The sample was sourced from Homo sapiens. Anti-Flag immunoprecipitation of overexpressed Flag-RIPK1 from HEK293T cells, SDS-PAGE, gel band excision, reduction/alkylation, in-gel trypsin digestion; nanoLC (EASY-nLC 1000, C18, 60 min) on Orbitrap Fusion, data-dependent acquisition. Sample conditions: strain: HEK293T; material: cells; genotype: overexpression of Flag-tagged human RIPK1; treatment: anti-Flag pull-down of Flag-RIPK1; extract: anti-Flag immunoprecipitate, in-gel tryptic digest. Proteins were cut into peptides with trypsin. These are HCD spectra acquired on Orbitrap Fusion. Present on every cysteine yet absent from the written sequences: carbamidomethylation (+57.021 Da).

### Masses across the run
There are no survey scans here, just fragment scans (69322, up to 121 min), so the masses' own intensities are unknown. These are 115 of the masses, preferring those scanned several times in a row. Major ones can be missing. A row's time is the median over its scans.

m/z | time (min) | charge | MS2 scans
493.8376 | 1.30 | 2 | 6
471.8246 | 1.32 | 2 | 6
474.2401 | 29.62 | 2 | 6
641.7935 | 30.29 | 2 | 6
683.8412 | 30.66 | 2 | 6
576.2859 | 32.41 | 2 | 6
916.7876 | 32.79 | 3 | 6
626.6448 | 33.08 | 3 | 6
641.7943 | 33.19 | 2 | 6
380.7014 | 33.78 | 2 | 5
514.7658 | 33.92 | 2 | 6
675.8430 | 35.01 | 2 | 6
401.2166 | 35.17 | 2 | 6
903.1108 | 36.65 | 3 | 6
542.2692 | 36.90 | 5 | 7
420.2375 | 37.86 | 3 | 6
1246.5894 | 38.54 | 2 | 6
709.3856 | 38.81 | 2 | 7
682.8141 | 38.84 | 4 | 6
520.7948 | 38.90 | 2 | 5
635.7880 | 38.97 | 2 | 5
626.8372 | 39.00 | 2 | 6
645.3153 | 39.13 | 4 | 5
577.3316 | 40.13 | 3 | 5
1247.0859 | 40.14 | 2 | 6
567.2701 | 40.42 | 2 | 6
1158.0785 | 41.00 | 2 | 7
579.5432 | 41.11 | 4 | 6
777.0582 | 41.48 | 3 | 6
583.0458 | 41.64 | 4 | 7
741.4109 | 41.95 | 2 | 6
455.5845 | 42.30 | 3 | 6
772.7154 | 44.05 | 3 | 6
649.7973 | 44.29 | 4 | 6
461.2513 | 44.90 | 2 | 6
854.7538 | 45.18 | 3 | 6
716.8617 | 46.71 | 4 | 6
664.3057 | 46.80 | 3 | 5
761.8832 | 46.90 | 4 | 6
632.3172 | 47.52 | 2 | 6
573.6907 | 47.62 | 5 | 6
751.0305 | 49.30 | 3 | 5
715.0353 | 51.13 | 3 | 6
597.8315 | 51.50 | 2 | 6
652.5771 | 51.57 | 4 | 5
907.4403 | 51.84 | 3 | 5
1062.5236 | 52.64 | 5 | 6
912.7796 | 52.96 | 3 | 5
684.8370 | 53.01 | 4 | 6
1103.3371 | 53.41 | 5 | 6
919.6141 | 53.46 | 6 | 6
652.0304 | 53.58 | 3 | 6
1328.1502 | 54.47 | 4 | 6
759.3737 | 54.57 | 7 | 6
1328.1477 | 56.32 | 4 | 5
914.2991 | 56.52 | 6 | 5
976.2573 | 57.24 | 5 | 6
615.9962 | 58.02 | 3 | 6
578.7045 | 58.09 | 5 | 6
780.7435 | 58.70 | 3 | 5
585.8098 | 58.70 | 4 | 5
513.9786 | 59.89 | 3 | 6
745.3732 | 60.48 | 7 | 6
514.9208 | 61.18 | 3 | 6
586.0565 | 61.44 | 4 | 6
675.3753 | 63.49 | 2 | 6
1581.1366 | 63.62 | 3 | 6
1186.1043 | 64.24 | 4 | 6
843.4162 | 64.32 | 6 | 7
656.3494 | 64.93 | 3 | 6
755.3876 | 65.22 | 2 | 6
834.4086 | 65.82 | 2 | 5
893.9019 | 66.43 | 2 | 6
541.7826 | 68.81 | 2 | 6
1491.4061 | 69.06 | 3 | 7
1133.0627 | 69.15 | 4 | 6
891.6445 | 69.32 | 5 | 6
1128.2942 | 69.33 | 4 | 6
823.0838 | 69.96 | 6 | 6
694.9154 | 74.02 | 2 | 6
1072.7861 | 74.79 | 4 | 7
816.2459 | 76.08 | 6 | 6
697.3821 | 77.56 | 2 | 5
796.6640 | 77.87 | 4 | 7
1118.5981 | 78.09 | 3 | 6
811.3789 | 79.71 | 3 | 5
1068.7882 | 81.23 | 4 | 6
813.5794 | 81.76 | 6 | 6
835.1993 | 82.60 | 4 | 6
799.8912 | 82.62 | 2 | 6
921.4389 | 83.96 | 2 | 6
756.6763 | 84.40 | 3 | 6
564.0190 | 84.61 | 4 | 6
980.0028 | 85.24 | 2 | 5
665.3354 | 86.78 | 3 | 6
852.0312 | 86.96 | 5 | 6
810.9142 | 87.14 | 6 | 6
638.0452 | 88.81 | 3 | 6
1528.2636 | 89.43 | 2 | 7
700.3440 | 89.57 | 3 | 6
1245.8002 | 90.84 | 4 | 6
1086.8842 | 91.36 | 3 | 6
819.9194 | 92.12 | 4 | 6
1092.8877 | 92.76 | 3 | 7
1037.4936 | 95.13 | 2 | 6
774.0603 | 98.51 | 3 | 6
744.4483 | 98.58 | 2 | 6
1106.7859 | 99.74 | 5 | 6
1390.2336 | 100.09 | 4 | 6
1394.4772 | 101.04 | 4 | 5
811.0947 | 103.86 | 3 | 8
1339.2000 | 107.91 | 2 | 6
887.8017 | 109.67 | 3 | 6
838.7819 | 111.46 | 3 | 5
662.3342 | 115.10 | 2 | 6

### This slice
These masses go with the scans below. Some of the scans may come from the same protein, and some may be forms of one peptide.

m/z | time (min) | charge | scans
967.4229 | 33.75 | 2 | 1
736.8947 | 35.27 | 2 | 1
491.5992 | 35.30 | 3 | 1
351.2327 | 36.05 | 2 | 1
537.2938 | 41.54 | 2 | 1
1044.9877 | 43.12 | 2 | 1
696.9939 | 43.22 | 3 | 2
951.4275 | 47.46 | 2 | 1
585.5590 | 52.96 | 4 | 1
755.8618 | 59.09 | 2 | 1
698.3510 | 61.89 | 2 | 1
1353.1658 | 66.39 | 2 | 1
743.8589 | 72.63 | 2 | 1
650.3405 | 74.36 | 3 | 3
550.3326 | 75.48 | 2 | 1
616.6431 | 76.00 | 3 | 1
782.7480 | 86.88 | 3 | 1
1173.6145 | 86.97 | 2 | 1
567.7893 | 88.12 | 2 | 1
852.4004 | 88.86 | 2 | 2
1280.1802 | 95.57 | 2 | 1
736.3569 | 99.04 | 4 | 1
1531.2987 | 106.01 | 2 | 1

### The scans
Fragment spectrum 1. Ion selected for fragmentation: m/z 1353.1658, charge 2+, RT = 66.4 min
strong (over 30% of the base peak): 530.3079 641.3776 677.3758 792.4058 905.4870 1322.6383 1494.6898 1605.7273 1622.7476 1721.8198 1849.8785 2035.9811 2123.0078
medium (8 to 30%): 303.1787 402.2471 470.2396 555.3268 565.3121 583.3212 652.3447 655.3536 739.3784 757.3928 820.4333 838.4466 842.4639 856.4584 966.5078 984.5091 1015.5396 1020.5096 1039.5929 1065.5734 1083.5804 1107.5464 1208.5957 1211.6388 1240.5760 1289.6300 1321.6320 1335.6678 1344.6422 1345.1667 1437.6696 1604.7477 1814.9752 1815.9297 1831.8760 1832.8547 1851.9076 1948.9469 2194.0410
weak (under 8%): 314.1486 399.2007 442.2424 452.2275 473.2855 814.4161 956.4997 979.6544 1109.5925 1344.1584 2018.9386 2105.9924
Peak identities:
* 303.1787 = y2
* 402.2471 = y3
* 473.2855 = y4
* 530.3079 = y5
* 555.3268 = a8
* 565.3121 = b8-H2O
* 583.3212 = b8
* 652.3447 = b9-H2O
* 677.3758 = y6
* 739.3784 = b10-H2O
* 757.3928 = b10
* 792.4058 = y7
* 838.4466 = b11-H2O
* 856.4584 = b11
* 905.4870 = y8
* 966.5078 = b12-H2O
* 984.5091 = b12
* 1020.5096 = y9
* 1065.5734 = b13-H2O
* 1083.5804 = b13
* 1107.5464 = y10
* 1208.5957 = y11
* 1211.6388 = b14
* 1322.6383 = y12
* 1344.1584 = parent-H2O++
* 1344.6422 = parent-NH3++
* 1437.6696 = y13
* 1494.6898 = y14
* 1604.7477 = y15-H2O
* 1605.7273 = y15-NH3
* 1622.7476 = y15
* 1721.8198 = y16
* 1831.8760 = y17-H2O
* 1832.8547 = y17-NH3
* 1849.8785 = y17
* 1948.9469 = y18
* 2018.9386 = y19-NH3
* 2035.9811 = y19
* 2105.9924 = y20-NH3
* 2123.0078 = y20
* 2194.0410 = y21
Hits:
#1 IGVGGGAASSVQVQGDNTSDLDFGAVQR | confident, 99%
Source protein: Phosphoribosylformylglycinamidine synthase (PFAS, O15067)

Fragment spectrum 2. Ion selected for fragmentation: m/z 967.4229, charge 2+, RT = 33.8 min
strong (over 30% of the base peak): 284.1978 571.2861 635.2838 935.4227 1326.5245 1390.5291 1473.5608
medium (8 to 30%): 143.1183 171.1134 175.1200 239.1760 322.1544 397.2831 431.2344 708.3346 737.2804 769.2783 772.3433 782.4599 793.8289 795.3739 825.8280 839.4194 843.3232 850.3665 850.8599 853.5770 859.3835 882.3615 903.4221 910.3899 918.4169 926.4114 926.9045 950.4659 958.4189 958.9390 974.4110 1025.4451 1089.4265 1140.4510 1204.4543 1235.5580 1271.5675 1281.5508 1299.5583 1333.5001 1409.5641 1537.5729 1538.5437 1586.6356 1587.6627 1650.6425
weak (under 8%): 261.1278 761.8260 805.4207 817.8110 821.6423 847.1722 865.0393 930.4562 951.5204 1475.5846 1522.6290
Peak identities:
* 143.1183 = a2
* 171.1134 = b2
* 175.1200 = y1
* 261.1278 = internal IM[Oxidation]
* 284.1978 = b3
* 322.1544 = y2
* 397.2831 = b4
* 431.2344 = internal IIM[Oxidation]G
* 571.2861 = y5-CH4SO
* 635.2838 = y5
* 737.2804 = y13-CH4SO++
* 769.2783 = y13++
* 772.3433 = y6
* 793.8289 = y14-CH4SO++
* 795.3739 = y7-CH4SO
* 825.8280 = y14++
* 850.3665 = y15-CH4SO++
* 859.3835 = y7
* 882.3615 = y15++
* 935.4227 = parent-CH4SO++
* 958.4189 = parent-H2O++
* 974.4110 = y8
* 1089.4265 = y9
* 1204.4543 = y10
* 1235.5580 = b12-CH4SO
* 1271.5675 = a12
* 1281.5508 = b12-H2O
* 1299.5583 = b12
* 1326.5245 = y12-CH4SO
* 1333.5001 = y11
* 1390.5291 = y12
* 1473.5608 = y13-CH4SO
* 1537.5729 = y13
* 1586.6356 = y14-CH4SO
* 1650.6425 = y14
Hits:
#1 GIIIM[Oxidation]GEDDDSHPSEM[Oxidation]R | confident, 99%
Source protein: PITH domain-containing protein 1 (PITHD1, Q9GZP4)

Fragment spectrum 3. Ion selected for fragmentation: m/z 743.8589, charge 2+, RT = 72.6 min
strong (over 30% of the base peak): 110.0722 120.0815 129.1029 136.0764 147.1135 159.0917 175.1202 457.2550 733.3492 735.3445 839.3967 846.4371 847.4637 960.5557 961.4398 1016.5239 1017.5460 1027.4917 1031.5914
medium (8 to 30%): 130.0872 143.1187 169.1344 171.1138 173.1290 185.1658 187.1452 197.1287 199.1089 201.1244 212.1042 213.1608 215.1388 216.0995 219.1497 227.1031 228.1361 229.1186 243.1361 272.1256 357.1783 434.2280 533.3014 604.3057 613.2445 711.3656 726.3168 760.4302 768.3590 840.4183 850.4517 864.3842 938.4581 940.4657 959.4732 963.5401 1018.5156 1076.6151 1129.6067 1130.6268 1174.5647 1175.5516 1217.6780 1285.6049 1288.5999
Peak identities:
* 120.0815 = immonium F
* 136.0764 = immonium Y
* 171.1138 = a2
* 175.1202 = y1
* 199.1089 = b2
* 613.2445 = y4
* 735.3445 = parent-NH3++
* 940.4657 = y7
* 1027.4917 = y8
* 1174.5647 = y9
* 1288.5999 = y10
Hits:
#1 TPNFSTLLCYDR | confident, 99%
Source protein: THO complex subunit 2 (THOC2, Q8NI27)

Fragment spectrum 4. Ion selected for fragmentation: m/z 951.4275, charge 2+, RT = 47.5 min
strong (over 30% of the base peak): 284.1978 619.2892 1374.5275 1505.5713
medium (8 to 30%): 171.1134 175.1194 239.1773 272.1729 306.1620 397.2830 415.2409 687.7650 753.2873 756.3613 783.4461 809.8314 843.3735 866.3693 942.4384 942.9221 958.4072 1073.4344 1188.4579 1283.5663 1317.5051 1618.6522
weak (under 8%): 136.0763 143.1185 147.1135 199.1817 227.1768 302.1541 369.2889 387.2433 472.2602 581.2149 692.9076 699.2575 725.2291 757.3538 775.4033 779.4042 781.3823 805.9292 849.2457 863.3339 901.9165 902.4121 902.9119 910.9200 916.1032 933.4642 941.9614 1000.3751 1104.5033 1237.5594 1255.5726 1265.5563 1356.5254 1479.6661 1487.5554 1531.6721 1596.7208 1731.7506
Relative to scan 2, this peptide measures about 31.99 Da lighter. Shared peaks include scan 2's b2, b3, b4 and y1. Moved by the same mass, divided by the ion's charge: that scan's y13 to 1505.5713, y13++ to 753.2873, y14 to 1618.6522, y14++ to 809.8314, y15++ to 866.3693.
Peak identities:
* 143.1185 = a2
* 171.1134 = b2
* 175.1194 = y1
* 199.1817 = internal II-CO
* 227.1768 = internal II
* 284.1978 = b3
* 302.1541 = internal IMG
* 306.1620 = y2
* 369.2889 = a4
* 397.2830 = b4
* 415.2409 = internal IIMG
* 619.2892 = y5
* 687.7650 = y12++
* 753.2873 = y13++
* 809.8314 = y14++
* 843.3735 = y7
* 866.3693 = y15++
* 958.4072 = y8
* 1073.4344 = y9
* 1188.4579 = y10
* 1255.5726 = a12
* 1265.5563 = b12-H2O
* 1283.5663 = b12
* 1317.5051 = y11
* 1356.5254 = y12-H2O
* 1374.5275 = y12
* 1487.5554 = y13-H2O
* 1505.5713 = y13
* 1618.6522 = y14
* 1731.7506 = y15
Hits:
#1 GIIIMGEDDDSHPSEMR | confident, 99%
Source protein: PITH domain-containing protein 1 (PITHD1, Q9GZP4)

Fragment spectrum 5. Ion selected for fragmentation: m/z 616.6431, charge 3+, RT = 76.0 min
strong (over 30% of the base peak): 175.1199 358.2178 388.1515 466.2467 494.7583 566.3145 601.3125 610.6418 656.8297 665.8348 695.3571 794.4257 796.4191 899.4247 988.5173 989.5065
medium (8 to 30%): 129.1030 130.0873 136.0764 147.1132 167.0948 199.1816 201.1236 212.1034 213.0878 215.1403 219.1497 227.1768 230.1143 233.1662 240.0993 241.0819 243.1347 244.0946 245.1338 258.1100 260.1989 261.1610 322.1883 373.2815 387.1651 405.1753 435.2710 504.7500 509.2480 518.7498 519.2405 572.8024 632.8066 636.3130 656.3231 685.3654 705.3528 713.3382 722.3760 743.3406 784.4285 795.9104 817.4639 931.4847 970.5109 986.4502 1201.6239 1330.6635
Peak identities:
* 175.1199 = y1
* 215.1403 = internal LE-CO
* 230.1143 = a2
* 233.1662 = internal FL-CO
* 240.0993 = b2-H2O
* 241.0819 = b2-NH3
* 243.1347 = internal LE
* 244.0946 = internal EGG
* 245.1338 = internal ML
* 258.1100 = b2
* 261.1610 = internal FL
* 322.1883 = y2
* 387.1651 = b3-H2O
* 388.1515 = b3-NH3
* 405.1753 = b3
* 435.2710 = y3
* 466.2467 = y7++
* 494.7583 = y8++
* 518.7498 = b10-H2O++
* 519.2405 = b10-NH3++
* 566.3145 = y4
* 572.8024 = y10++
* 601.3125 = y11++
* 610.6418 = parent-H2O+++
* 632.8066 = b12-H2O++
* 656.8297 = y12-H2O++
* 665.8348 = y12++
* 695.3571 = y5
* 722.3760 = y13++
* 743.3406 = b7-H2O
* 794.4257 = y6
* 795.9104 = y14++
* 796.4191 = y14++ M+1
* 899.4247 = b9-H2O
* 931.4847 = y7
* 1201.6239 = y11
* 1330.6635 = y12
Hits:
#1 QEFLEGGVGHVEMLFR | confident, 99%
Source protein: WD repeat domain phosphoinositide-interacting protein 3 (WDR45B, Q5MNZ6)

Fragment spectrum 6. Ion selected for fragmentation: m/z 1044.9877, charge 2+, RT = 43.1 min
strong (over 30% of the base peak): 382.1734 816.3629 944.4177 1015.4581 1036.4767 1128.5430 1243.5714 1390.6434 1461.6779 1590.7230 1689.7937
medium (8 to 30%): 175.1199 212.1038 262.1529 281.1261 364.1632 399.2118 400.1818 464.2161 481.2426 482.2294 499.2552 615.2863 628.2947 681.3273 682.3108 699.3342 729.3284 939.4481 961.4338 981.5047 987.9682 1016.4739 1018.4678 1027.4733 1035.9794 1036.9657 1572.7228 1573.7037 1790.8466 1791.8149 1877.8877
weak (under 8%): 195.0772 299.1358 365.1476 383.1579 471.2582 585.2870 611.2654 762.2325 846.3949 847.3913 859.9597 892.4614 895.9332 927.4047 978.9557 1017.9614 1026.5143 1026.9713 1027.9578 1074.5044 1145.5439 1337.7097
Peak identities:
* 175.1199 = y1
* 195.0772 = b2-NH3
* 212.1038 = b2
* 262.1529 = y2
* 281.1261 = b3-H2O
* 299.1358 = b3
* 382.1734 = b4-H2O
* 383.1579 = b4-NH3
* 399.2118 = y3
* 400.1818 = b4
* 471.2582 = a5
* 481.2426 = b5-H2O
* 482.2294 = b5-NH3
* 499.2552 = b5
* 585.2870 = internal PSTVEA
* 611.2654 = b6-NH3
* 615.2863 = y5
* 628.2947 = b6
* 681.3273 = b7-H2O
* 682.3108 = b7-NH3
* 699.3342 = b7
* 729.3284 = y6
* 816.3629 = y7
* 846.3949 = b8
* 847.3913 = b8 M+1
* 895.9332 = y16++
* 927.4047 = y8-NH3
* 939.4481 = y17++
* 944.4177 = y8
* 961.4338 = b9
* 978.9557 = y18-H2O++
* 987.9682 = y18++
* 1015.4581 = y9
* 1035.9794 = parent-H2O++
* 1036.4767 = parent-NH3++
* 1074.5044 = b10
* 1128.5430 = y10
* 1145.5439 = b11
* 1243.5714 = y11
* 1390.6434 = y12
* 1461.6779 = y13
* 1572.7228 = y14-H2O
* 1573.7037 = y14-NH3
* 1590.7230 = y14
* 1689.7937 = y15
* 1790.8466 = y16
* 1877.8877 = y17
Hits:
#1 NPSTVEAFDLAQSNSEHSR | confident, 99%
Source protein: Phosphoribosylformylglycinamidine synthase (PFAS, O15067)

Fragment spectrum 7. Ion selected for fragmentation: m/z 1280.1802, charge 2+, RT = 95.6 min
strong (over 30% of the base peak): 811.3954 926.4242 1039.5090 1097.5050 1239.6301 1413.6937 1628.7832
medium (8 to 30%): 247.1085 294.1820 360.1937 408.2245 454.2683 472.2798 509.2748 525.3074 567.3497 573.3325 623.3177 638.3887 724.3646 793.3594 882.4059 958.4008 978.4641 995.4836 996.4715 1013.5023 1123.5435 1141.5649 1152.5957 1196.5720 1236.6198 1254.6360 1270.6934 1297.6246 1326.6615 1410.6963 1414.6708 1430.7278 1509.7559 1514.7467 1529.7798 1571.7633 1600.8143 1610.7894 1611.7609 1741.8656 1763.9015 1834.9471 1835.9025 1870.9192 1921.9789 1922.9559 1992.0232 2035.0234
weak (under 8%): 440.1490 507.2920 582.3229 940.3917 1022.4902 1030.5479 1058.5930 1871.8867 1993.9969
Peak identities:
* 408.2245 = b5-H2O
* 454.2683 = y4-H2O
* 472.2798 = y4
* 507.2920 = b6-H2O
* 525.3074 = b6
* 567.3497 = internal PGSLVI
* 573.3325 = y5
* 638.3887 = b7
* 1030.5479 = b11
* 1058.5930 = y10
* 1270.6934 = y12
* 1413.6937 = y13-NH3
* 1430.7278 = y13
* 1529.7798 = y14
* 1600.8143 = y15
* 1763.9015 = y16
* 1834.9471 = y17
* 1921.9789 = y18
* 2035.0234 = y19
Hits:
#1 APGSLVISAYAVCPDITATVTPDLK | fairly confident, 90%
Source protein: Phosphoribosylformylglycinamidine synthase (PFAS, O15067)
Probably co-isolated: YTIYNSTGIQIGAYNYM[Oxidation]EIGGTSSSLLDSTNTNFK (3+, m/z 1280.61): y2 294.1820, y4 509.2748, y5 623.3177, y6 724.3646, y7 811.3954, y8 926.4242, b9 1013.5023, y9 1039.5090, b10 1141.5649, y10 1152.5957, y11 1239.6301, b11 1254.6360, y12 1326.6615, y14 1514.7467, y15 1571.7633, y16 1628.7832, y17 1741.8656, y18 1870.9192

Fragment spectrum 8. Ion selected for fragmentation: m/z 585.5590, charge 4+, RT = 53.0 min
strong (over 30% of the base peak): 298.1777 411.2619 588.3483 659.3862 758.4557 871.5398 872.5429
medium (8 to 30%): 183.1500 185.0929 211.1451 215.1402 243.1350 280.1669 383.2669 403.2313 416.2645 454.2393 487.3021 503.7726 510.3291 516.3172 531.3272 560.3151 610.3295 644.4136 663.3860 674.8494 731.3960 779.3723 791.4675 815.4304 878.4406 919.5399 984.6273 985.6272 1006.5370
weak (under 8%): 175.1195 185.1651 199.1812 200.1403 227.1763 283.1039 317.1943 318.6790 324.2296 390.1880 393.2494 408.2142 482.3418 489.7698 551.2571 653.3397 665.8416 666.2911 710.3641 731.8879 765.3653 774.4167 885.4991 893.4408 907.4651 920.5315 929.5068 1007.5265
Peak identities:
* 390.1880 = b7++
* 610.3295 = b11++
* 665.8416 = y11-H2O++
* 666.2911 = b6
* 674.8494 = y11++
* 731.8879 = b13++
* 779.3723 = b7
Hits:
#1 DGH[Oxidation]KDPLLVEVSRLQDNIM[Oxidation]K | doubtful, 25%
#2 DGHKDP[Oxidation]LLVEVSRLQDNIM[Oxidation]K | doubtful, 15%
Source protein: Zinc finger protein 318 (ZNF318, Q5VUA4), if the peptide is right

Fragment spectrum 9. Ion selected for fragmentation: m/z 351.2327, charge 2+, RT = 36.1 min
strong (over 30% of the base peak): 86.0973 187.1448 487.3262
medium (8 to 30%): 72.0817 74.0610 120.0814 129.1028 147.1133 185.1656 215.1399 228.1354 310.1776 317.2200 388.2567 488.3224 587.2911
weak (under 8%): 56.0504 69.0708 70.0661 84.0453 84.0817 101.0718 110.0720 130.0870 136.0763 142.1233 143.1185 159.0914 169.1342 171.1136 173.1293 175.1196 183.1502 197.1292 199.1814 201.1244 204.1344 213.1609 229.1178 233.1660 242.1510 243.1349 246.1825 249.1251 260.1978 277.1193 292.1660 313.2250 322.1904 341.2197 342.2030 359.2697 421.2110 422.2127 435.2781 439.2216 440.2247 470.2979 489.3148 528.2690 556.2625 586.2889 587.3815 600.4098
Peak identities:
* 72.0817 = immonium V
* 74.0610 = a1
* 84.0817 = immonium K-NH3
* 86.0973 = immonium L/I
* 129.1028 = y1-H2O
* 130.0870 = y1-NH3
* 143.1185 = internal VA-CO
* 147.1133 = y1
* 171.1136 = internal VA
* 185.1656 = internal LV-CO
* 187.1448 = a2
* 197.1292 = b2-H2O
* 204.1344 = y2
* 213.1609 = internal LV
* 215.1399 = b2
* 242.1510 = internal ALG
* 317.2200 = y3
* 341.2197 = internal VALG
* 388.2567 = y4
* 470.2979 = y5-NH3
* 487.3262 = y5
* 600.4098 = y6
Hits:
#1 TLVALGK | confident, 98%
Source protein: Zinc finger protein 318 (ZNF318, Q5VUA4)

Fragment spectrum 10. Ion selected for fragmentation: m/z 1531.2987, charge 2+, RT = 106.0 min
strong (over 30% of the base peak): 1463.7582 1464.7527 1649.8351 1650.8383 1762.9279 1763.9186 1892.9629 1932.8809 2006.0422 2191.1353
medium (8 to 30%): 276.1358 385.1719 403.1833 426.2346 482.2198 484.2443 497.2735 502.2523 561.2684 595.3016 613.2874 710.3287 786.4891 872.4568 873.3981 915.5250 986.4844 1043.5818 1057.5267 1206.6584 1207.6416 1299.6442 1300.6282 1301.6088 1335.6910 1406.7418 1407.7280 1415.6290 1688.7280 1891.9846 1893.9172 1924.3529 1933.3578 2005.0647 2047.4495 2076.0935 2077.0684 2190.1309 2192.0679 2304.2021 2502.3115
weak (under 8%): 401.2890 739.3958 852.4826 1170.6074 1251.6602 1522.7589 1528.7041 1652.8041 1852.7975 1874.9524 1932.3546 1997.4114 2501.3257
Peak identities:
* 276.1358 = b2
* 401.2890 = y3
* 426.2346 = internal PTLN
* 497.2735 = internal PTLNA
* 561.2684 = b5
* 786.4891 = y7
* 872.4568 = b8
* 915.5250 = y8
* 986.4844 = b9
* 1043.5818 = y9
* 1057.5267 = b10
* 1170.6074 = b11
* 1206.6584 = y10
* 1299.6442 = b12
* 1335.6910 = y11
* 1406.7418 = y12
* 1463.7582 = y13
* 1464.7527 = y13 M+1
* 1522.7589 = parent-NH3++
* 1649.8351 = y14
* 1650.8383 = y14 M+1
* 1762.9279 = y15
* 1763.9186 = y15 M+1
* 1874.9524 = y16-NH3
* 1891.9846 = y16
* 2005.0647 = y17
* 2076.0935 = y18
* 2190.1309 = y19
* 2501.3257 = y22
* 2502.3115 = y22 M+1
Hits:
#1 FQLGDPTLNALEIWGAEYQESNALLLR | confident, 99%
Source protein: Phosphoribosylformylglycinamidine synthase (PFAS, O15067)

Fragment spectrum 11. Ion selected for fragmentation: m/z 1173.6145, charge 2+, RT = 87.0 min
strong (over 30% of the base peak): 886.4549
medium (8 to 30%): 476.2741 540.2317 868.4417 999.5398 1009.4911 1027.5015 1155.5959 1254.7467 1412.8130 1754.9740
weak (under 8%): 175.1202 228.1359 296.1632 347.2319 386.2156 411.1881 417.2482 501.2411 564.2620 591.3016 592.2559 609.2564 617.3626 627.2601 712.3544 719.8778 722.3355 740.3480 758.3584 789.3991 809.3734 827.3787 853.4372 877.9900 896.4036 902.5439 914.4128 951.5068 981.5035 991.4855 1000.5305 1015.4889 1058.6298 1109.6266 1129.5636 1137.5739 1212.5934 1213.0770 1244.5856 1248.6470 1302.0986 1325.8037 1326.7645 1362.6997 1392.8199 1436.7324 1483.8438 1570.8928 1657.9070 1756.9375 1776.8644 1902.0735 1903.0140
Peak identities:
* 175.1202 = y1
* 228.1359 = b2
* 417.2482 = y3
* 564.2620 = a5
* 592.2559 = b5
* 617.3626 = y5
* 877.9900 = y18++
* 902.5439 = y8
* 951.5068 = y19++
* 1058.6298 = y10
* 1254.7467 = y12
* 1325.8037 = y13
* 1412.8130 = y14
* 1483.8438 = y15
* 1570.8928 = y16
* 1657.9070 = y17
* 1754.9740 = y18
Hits:
#1 VQGCFPSSASAPVGVTALTVLER | confident, 99%
Source protein: Calpain-15 (CAPN15, O75808)

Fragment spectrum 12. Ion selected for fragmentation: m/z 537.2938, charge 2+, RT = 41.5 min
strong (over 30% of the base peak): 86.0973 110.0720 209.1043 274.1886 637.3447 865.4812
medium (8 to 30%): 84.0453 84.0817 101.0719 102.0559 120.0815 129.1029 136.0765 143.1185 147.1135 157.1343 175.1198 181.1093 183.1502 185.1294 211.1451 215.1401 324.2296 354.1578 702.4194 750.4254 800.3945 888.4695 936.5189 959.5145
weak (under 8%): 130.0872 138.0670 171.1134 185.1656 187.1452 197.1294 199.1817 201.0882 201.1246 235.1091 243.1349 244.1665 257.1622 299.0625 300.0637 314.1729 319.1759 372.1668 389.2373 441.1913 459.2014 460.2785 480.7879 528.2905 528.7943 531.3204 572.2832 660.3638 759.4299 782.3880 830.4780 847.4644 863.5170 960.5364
Peak identities:
* 86.0973 = immonium L/I
* 110.0720 = immonium H
* 136.0765 = immonium Y
* 175.1198 = y1
* 181.1093 = a2
* 201.1246 = internal SI
* 209.1043 = b2
* 235.1091 = internal AY
* 257.1622 = y2-NH3
* 274.1886 = y2
* 354.1578 = b3-H2O
* 372.1668 = b3
* 441.1913 = b4-H2O
* 459.2014 = b4
* 528.2905 = parent-H2O++
* 528.7943 = parent-H2O++ M+1
* 572.2832 = b5
* 702.4194 = y6
* 782.3880 = b7-H2O
* 800.3945 = b7
* 847.4644 = y7-H2O
* 865.4812 = y7
* 936.5189 = y8
Hits:
#1 HAYSILDVR | confident, 99%
Source protein: Calpain-15 (CAPN15, O75808)

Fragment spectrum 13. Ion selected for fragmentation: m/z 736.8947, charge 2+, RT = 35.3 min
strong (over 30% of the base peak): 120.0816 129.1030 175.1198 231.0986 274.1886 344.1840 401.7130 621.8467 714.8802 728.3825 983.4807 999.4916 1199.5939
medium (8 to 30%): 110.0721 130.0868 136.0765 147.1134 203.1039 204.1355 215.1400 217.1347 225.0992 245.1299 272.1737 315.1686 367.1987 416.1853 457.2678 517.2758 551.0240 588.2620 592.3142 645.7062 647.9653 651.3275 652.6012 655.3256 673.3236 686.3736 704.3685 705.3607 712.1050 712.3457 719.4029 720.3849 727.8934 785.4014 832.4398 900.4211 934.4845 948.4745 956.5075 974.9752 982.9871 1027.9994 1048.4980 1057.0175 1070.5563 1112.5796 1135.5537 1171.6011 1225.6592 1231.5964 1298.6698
Peak identities:
* 175.1198 = y1
* 203.1039 = a2
* 231.0986 = b2
* 274.1886 = y2
* 344.1840 = b3
* 401.7130 = y6++
* 457.2678 = b4
* 517.2758 = y4
* 621.8467 = y10++
* 686.3736 = y11++
* 727.8934 = parent-H2O++
* 728.3825 = parent-NH3++
* 785.4014 = y6-NH3
* 900.4211 = y7-NH3
* 956.5075 = b8
* 999.4916 = y8-NH3
* 1070.5563 = b9
* 1112.5796 = y9-NH3
* 1171.6011 = a10
* 1199.5939 = b10
* 1225.6592 = y10-NH3
* 1298.6698 = b11
Hits:
#1 TELLVDRENEVR | confident, 99%
Source protein: Ethanolamine kinase 2 (ETNK2, Q9NVF9)

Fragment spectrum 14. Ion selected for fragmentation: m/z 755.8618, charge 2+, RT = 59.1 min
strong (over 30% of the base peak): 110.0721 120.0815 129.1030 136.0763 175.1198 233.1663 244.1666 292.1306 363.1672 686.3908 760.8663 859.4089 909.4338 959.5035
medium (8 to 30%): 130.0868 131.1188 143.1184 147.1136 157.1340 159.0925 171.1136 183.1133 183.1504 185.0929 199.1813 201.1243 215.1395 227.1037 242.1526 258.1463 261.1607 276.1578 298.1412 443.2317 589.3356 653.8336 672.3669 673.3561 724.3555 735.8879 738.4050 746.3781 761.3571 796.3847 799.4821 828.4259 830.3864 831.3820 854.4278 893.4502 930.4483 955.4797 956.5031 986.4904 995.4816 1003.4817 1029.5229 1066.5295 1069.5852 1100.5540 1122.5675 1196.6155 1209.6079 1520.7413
Peak identities:
* 120.0815 = immonium F
* 129.1030 = y1-H2O
* 130.0868 = y1-NH3
* 136.0763 = immonium Y
* 147.1136 = y1
* 244.1666 = y2
* 443.2317 = internal PPTF
* 589.3356 = y5
* 653.8336 = y11++
* 686.3908 = y6
* 799.4821 = y7
* 959.5035 = y8
* 1122.5675 = y9
* 1209.6079 = y10
Hits:
#1 M[Oxidation]GPSYCLPPTFPK | confident, 99%
Source protein: Phosphoribosylformylglycinamidine synthase (PFAS, O15067)

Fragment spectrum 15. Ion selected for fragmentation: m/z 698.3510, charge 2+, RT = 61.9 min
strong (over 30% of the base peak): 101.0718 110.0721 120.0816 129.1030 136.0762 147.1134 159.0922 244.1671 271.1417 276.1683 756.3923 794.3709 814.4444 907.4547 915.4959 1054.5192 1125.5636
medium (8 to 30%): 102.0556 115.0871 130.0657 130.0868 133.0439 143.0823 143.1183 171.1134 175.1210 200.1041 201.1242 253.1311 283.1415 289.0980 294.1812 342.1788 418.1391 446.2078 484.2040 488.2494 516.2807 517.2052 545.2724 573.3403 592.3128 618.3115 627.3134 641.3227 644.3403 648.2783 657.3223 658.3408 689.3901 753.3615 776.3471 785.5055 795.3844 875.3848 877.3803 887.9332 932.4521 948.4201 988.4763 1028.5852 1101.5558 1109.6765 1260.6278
Peak identities:
* 101.0718 = immonium Q
* 115.0871 = a2
* 120.0816 = immonium F
* 129.1030 = y1-H2O
* 130.0868 = y1-NH3
* 143.0823 = b2
* 147.1134 = y1
* 159.0922 = immonium W
* 253.1311 = b3-H2O
* 271.1417 = b3
* 342.1788 = b4
* 446.2078 = internal WTAS
* 592.3128 = y5
* 618.3115 = y11-H2O++
* 627.3134 = y11++
* 794.3709 = y7
* 907.4547 = y8
* 1054.5192 = y9
* 1125.5636 = y10
Hits:
#1 AAQAFLSDWTASK | confident, 99%
Source protein: Calpain-15 (CAPN15, O75808)
Probably co-isolated: ESTTTPGQYVLTGLQSGQPK (3+, m/z 698.02): y2 244.1671, y5 516.2807, y6 644.3403, y8 814.4444, y9 915.4959, y10 1028.5852

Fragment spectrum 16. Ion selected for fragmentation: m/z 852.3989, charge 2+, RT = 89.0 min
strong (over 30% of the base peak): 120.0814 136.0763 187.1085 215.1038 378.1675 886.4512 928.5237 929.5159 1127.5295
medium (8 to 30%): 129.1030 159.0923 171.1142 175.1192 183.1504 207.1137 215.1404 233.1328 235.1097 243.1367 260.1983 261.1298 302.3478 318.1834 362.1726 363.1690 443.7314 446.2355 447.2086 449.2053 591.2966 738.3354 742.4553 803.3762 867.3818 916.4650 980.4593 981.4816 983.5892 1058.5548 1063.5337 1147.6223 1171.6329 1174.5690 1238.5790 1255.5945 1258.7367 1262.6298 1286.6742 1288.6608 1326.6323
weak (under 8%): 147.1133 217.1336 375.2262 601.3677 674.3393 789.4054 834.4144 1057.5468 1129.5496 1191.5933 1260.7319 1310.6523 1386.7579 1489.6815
Peak identities:
* 120.0814 = immonium F
* 136.0763 = immonium Y
* 187.1085 = a2
* 207.1137 = internal YA-CO
* 215.1038 = b2
* 215.1404 = internal LE-CO
* 235.1097 = internal YA
* 243.1367 = internal LE
* 260.1983 = y2
* 363.1690 = internal YAQ
* 375.2262 = y3
* 378.1675 = b3
* 449.2053 = b4
* 591.2966 = y5
* 674.3393 = y6-CH4SO
* 738.3354 = y6
* 867.3818 = y7
* 916.4650 = y8-CH4SO
* 980.4593 = y8
* 1063.5337 = y9-CH4SO
* 1127.5295 = y9
* 1191.5933 = y10-CH4SO
* 1255.5945 = y10
* 1262.6298 = y11-CH4SO
* 1326.6323 = y11
Hits:
#1 DVYAQFLEM[Oxidation]TDDKL | confident, 99%
Source protein: WD repeat domain phosphoinositide-interacting protein 3 (WDR45B, Q5MNZ6)

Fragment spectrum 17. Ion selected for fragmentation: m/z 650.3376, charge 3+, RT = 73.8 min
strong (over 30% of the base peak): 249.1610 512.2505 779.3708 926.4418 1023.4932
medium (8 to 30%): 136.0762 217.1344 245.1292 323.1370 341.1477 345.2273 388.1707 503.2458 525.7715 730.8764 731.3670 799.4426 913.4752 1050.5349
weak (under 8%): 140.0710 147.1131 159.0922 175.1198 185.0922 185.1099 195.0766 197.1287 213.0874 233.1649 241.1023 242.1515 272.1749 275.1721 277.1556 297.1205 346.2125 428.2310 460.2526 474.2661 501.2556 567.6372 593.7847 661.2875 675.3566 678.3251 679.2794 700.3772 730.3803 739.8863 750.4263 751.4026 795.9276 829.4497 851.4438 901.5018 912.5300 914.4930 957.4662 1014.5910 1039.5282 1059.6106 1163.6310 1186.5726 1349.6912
Peak identities:
* 136.0762 = immonium Y
* 147.1131 = y1
* 159.0922 = immonium W
* 213.0874 = b2-H2O
* 275.1721 = y2
* 341.1477 = b3-H2O
* 346.2125 = y3
* 428.2310 = internal LQW
* 474.2661 = y4
* 525.7715 = y8++
* 675.3566 = y10++
* 730.8764 = y11-NH3++
* 750.4263 = y6
* 795.9276 = y12++
* 851.4438 = y13-NH3++
* 913.4752 = y7
* 1050.5349 = y8
* 1163.6310 = y9
* 1349.6912 = y10
Hits:
#1 ETQLQWLHYYLQAQK | confident, 99%
Source protein: Ethanolamine kinase 2 (ETNK2, Q9NVF9)

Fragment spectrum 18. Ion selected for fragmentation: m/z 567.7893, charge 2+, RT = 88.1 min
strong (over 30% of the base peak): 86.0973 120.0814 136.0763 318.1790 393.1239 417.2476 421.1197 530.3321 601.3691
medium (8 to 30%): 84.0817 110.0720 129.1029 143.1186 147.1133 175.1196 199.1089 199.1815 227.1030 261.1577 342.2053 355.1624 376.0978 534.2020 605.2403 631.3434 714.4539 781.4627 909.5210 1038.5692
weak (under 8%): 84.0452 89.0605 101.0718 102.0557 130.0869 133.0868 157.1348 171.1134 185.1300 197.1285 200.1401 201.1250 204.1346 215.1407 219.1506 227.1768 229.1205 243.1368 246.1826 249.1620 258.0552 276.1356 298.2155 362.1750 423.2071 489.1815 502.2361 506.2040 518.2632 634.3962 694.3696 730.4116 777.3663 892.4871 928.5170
Peak identities:
* 84.0817 = immonium K-NH3
* 86.0973 = immonium L/I
* 129.1029 = y1-H2O
* 130.0869 = y1-NH3
* 136.0763 = immonium Y
* 147.1133 = y1
* 157.1348 = internal LA-CO
* 185.1300 = internal LA
* 204.1346 = y2
* 258.0552 = b2
* 261.1577 = y3
* 298.2155 = internal LAL
* 318.1790 = y4
* 393.1239 = a3
* 417.2476 = y5
* 421.1197 = b3
* 530.3321 = y6
* 534.2020 = b4
* 601.3691 = y7
* 605.2403 = b5
* 714.4539 = y8
Hits:
#1 CN[Ammonia-loss]YLALVGGGK | leaning, 70%
Source protein: WD repeat domain phosphoinositide-interacting protein 3 (WDR45B, Q5MNZ6), if the peptide is right

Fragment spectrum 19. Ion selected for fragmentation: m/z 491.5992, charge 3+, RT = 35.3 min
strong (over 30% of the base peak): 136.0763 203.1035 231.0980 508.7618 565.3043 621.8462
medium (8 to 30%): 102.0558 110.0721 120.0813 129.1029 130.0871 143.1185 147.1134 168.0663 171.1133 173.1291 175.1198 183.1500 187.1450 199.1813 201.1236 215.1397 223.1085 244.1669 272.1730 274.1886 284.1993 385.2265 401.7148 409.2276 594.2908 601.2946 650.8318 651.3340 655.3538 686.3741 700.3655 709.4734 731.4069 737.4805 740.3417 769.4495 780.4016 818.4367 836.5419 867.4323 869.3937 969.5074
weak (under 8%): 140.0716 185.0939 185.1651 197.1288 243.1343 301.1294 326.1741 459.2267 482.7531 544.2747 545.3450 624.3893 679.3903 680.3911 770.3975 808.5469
The same neutral mass as scan 13, at another charge and at about the same time. The peaks in common include that scan's b2, y1, y2, y6++, y10++ and y11++.
Peak identities:
* 102.0558 = immonium E
* 175.1198 = y1
* 203.1035 = a2
* 231.0980 = b2
* 274.1886 = y2
* 326.1741 = b3-H2O
* 401.7148 = y6++
* 459.2267 = y7++
* 508.7618 = y8++
* 565.3043 = y9++
* 621.8462 = y10++
* 686.3741 = y11++
Hits:
#1 TELLVDRENEVR | confident, 99%
Source protein: Ethanolamine kinase 2 (ETNK2, Q9NVF9)

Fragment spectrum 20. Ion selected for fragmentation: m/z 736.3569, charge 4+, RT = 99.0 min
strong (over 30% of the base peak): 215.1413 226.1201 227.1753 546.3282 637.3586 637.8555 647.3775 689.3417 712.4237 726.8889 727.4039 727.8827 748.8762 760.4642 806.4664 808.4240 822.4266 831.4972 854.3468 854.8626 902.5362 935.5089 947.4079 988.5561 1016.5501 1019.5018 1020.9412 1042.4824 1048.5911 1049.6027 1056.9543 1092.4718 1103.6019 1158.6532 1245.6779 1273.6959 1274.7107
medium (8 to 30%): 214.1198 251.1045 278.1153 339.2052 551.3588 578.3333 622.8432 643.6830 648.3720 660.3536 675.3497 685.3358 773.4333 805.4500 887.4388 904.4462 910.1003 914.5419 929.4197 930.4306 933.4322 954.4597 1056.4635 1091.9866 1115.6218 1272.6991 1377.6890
Peak identities:
* 215.1413 = b2
* 546.3282 = y5
* 647.3775 = y6
* 760.4642 = y7
* 831.4972 = y8
* 854.3468 = b15-H2O++
* 902.5362 = y9
* 910.1003 = y25+++
* 929.4197 = b8
* 930.4306 = b8 M+1
* 947.4079 = b17++
* 1020.9412 = b18++
* 1042.4824 = b9
* 1049.6027 = y10
* 1056.4635 = b19++
* 1091.9866 = b20++
* 1103.6019 = y11-NH3
Hits:
#1 TLEEGHDFIQEFPGSPAFAALTSIAQK with a calcium ion in place of two protons (+37.947 Da); the site is not settled | tentative, 40%
Source protein: Cytosolic Fe-S cluster assembly factor NUBP2 (NUBP2, Q9Y5Y2), if the peptide is right

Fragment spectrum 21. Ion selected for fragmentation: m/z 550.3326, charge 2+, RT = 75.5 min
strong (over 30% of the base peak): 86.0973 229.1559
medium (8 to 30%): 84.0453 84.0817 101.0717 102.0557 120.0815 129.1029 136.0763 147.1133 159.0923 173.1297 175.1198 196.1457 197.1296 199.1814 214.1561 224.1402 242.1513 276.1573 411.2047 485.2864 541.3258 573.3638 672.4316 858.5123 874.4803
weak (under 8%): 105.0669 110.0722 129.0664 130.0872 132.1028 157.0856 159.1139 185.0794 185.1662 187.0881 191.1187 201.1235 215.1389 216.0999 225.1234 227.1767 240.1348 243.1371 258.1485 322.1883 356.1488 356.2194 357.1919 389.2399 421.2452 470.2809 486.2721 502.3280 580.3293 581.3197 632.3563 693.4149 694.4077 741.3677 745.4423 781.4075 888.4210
Peak identities:
* 84.0453 = immonium E-H2O
* 84.0817 = immonium K-NH3
* 86.0973 = immonium L/I
* 101.0717 = a1
* 102.0557 = immonium E
* 129.1029 = y1-H2O
* 130.0872 = y1-NH3
* 147.1133 = y1
* 159.0923 = immonium W
* 214.1561 = a2
* 215.1389 = internal IE-CO
* 224.1402 = b2-H2O
* 225.1234 = b2-NH3
* 242.1513 = b2
* 243.1371 = internal IE
* 258.1485 = y2-H2O
* 276.1573 = y2
* 357.1919 = internal WVA
* 389.2399 = y3
* 411.2047 = b3-NH3
* 421.2452 = y7-NH3++
* 470.2809 = internal LWVA
* 502.3280 = y4
* 541.3258 = parent-H2O++
* 573.3638 = y5
* 580.3293 = b5-H2O
* 672.4316 = y6
* 693.4149 = b6-H2O
* 858.5123 = y7
Hits:
#1 QLWVALIEK | confident, 99%
Source protein: Calpain-15 (CAPN15, O75808)
Probably co-isolated: LLELFPVNR (2+, m/z 550.83): y1 175.1198, b2 227.1767, b3 356.2194, y4 485.2864, y5 632.3563, y6 745.4423, y7 874.4803

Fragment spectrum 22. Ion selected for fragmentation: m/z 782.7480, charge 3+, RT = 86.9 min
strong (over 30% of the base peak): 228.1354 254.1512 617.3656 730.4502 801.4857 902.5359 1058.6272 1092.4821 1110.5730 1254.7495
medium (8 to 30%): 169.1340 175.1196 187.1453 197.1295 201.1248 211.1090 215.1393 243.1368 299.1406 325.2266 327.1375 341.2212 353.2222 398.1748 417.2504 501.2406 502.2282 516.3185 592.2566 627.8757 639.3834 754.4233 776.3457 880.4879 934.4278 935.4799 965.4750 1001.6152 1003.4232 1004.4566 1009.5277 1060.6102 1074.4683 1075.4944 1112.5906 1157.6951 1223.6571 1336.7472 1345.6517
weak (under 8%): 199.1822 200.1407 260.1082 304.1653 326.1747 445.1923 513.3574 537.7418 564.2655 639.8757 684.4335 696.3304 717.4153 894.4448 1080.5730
The same neutral mass as scan 11, in a different charge state and at about the same time. Recurring here: scan 11's b2, b5, y1, y3, y5, y8, y10 and y12.
Peak identities:
* 169.1340 = internal PV-CO
* 175.1196 = y1
* 187.1453 = internal LT-CO
* 197.1295 = internal PV
* 200.1407 = a2
* 201.1248 = internal VT
* 211.1090 = b2-NH3
* 215.1393 = internal LT
* 228.1354 = b2
* 243.1368 = internal LE
* 254.1512 = internal PVG
* 304.1653 = y2
* 353.2222 = internal PVGV
* 417.2504 = y3
* 445.1923 = b4
* 516.3185 = y4
* 564.2655 = a5
* 592.2566 = b5
* 617.3656 = y5
* 627.8757 = y12++
* 730.4502 = y6
* 776.3457 = b7
* 801.4857 = y7
* 902.5359 = y8
* 934.4278 = b9
* 1001.6152 = y9
* 1003.4232 = b10-H2O
* 1058.6272 = y10
* 1074.4683 = b11-H2O
* 1092.4821 = b11
* 1157.6951 = y11
* 1254.7495 = y12
Hits:
#1 VQGCFPSSASAPVGVTALTVLER | confident, 99%
Source protein: Calpain-15 (CAPN15, O75808)

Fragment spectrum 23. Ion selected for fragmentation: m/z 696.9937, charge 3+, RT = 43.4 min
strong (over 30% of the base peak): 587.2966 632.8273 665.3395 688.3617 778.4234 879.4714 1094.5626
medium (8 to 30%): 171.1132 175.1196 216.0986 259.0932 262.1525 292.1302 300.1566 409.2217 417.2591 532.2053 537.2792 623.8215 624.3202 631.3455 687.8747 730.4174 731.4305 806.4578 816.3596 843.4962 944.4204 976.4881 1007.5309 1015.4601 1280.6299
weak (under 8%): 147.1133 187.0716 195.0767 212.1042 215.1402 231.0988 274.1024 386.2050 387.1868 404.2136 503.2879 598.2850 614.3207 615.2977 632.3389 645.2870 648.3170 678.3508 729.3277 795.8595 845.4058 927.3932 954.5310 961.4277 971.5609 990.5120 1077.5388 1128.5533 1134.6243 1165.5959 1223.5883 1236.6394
The same neutral mass as scan 6, at another charge and at about the same time. The peaks in common include scan 6's b9, y1, y2, y6, y7, y8, y9 and y10.
Peak identities:
* 175.1196 = y1
* 195.0767 = b2-NH3
* 212.1042 = b2
* 262.1525 = y2
* 729.3277 = y6
* 795.8595 = y14++
* 816.3596 = y7
* 845.4058 = y15++
* 927.3932 = y8-NH3
* 944.4204 = y8
* 961.4277 = b9
* 1015.4601 = y9
* 1128.5533 = y10
Hits:
#1 NPSTVEAFDLAQSNSEHSR | fairly confident, 90%
Source protein: Phosphoribosylformylglycinamidine synthase (PFAS, O15067)
Probably co-isolated: RAPFDLFENRK (2+, m/z 696.88): y1 147.1133, y3 417.2591, b5 587.2966, y6 806.4578, b8 976.4881, y10 1236.6394

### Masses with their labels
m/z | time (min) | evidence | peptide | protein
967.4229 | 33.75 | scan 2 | GIIIM[Oxidation]GEDDDSHPSEM[Oxidation]R | PITHD1
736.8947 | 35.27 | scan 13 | TELLVDRENEVR | ETNK2
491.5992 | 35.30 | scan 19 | TELLVDRENEVR | ETNK2
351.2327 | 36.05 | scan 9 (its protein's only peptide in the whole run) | TLVALGK | ZNF318 (rests on one peptide)
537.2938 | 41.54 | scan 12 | HAYSILDVR | CAPN15
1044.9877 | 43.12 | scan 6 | NPSTVEAFDLAQSNSEHSR | PFAS
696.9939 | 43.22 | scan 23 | NPSTVEAFDLAQSNSEHSR | PFAS
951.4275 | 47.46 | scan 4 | GIIIMGEDDDSHPSEMR | PITHD1
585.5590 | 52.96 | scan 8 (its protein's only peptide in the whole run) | DGH[Oxidation]KDPLLVEVSRLQDNIM[Oxidation]K (only a guess) | ZNF318, if the peptide is right (rests on one peptide)
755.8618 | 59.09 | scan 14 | M[Oxidation]GPSYCLPPTFPK | PFAS
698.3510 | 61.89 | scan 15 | AAQAFLSDWTASK | CAPN15
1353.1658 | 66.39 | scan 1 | IGVGGGAASSVQVQGDNTSDLDFGAVQR | PFAS
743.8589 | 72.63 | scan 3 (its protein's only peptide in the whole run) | TPNFSTLLCYDR | THOC2 (rests on one peptide)
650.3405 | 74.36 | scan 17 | ETQLQWLHYYLQAQK | ETNK2
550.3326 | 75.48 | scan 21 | QLWVALIEK | CAPN15
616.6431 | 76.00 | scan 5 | QEFLEGGVGHVEMLFR | WDR45B
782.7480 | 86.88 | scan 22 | VQGCFPSSASAPVGVTALTVLER | CAPN15
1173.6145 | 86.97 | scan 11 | VQGCFPSSASAPVGVTALTVLER | CAPN15
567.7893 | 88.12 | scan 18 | CN[Ammonia-loss]YLALVGGGK (uncertain) | WDR45B, if the peptide is right
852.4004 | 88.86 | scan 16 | DVYAQFLEM[Oxidation]TDDKL | WDR45B
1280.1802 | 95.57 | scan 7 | APGSLVISAYAVCPDITATVTPDLK | PFAS
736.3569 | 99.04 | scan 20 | TLEEGHDFIQEFPGSPAFAALTSIAQK plus a calcium ion in place of two protons (+37.947 Da), site not determined (only a guess) | NUBP2, if the peptide is right
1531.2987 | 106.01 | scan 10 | FQLGDPTLNALEIWGAEYQESNALLLR | PFAS

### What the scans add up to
- Scans 1, 6, 7, 10, 14 and 23: 5 peptides of Phosphoribosylformylglycinamidine synthase (PFAS, O15067). These scans cover residues 213-231, 459-486, 542-568, 819-843 and 1039-1051 of its 1338 residues.
- Scans 5 and 16: 2 peptides of WD repeat domain phosphoinositide-interacting protein 3 (WDR45B, Q5MNZ6). These scans cover residues 47-62 and 331-344 of its 344 residues. Scan 18 may belong here too.
- Scans 11, 12, 15, 21 and 22: 4 peptides of Calpain-15 (CAPN15, O75808). These scans cover residues 619-627, 717-725, 801-823 and 1054-1066 of its 1086 residues.
- Scans 13, 17 and 19: 2 peptides of Ethanolamine kinase 2 (ETNK2, Q9NVF9). These scans cover residues 118-129 and 303-317 of its 386 residues.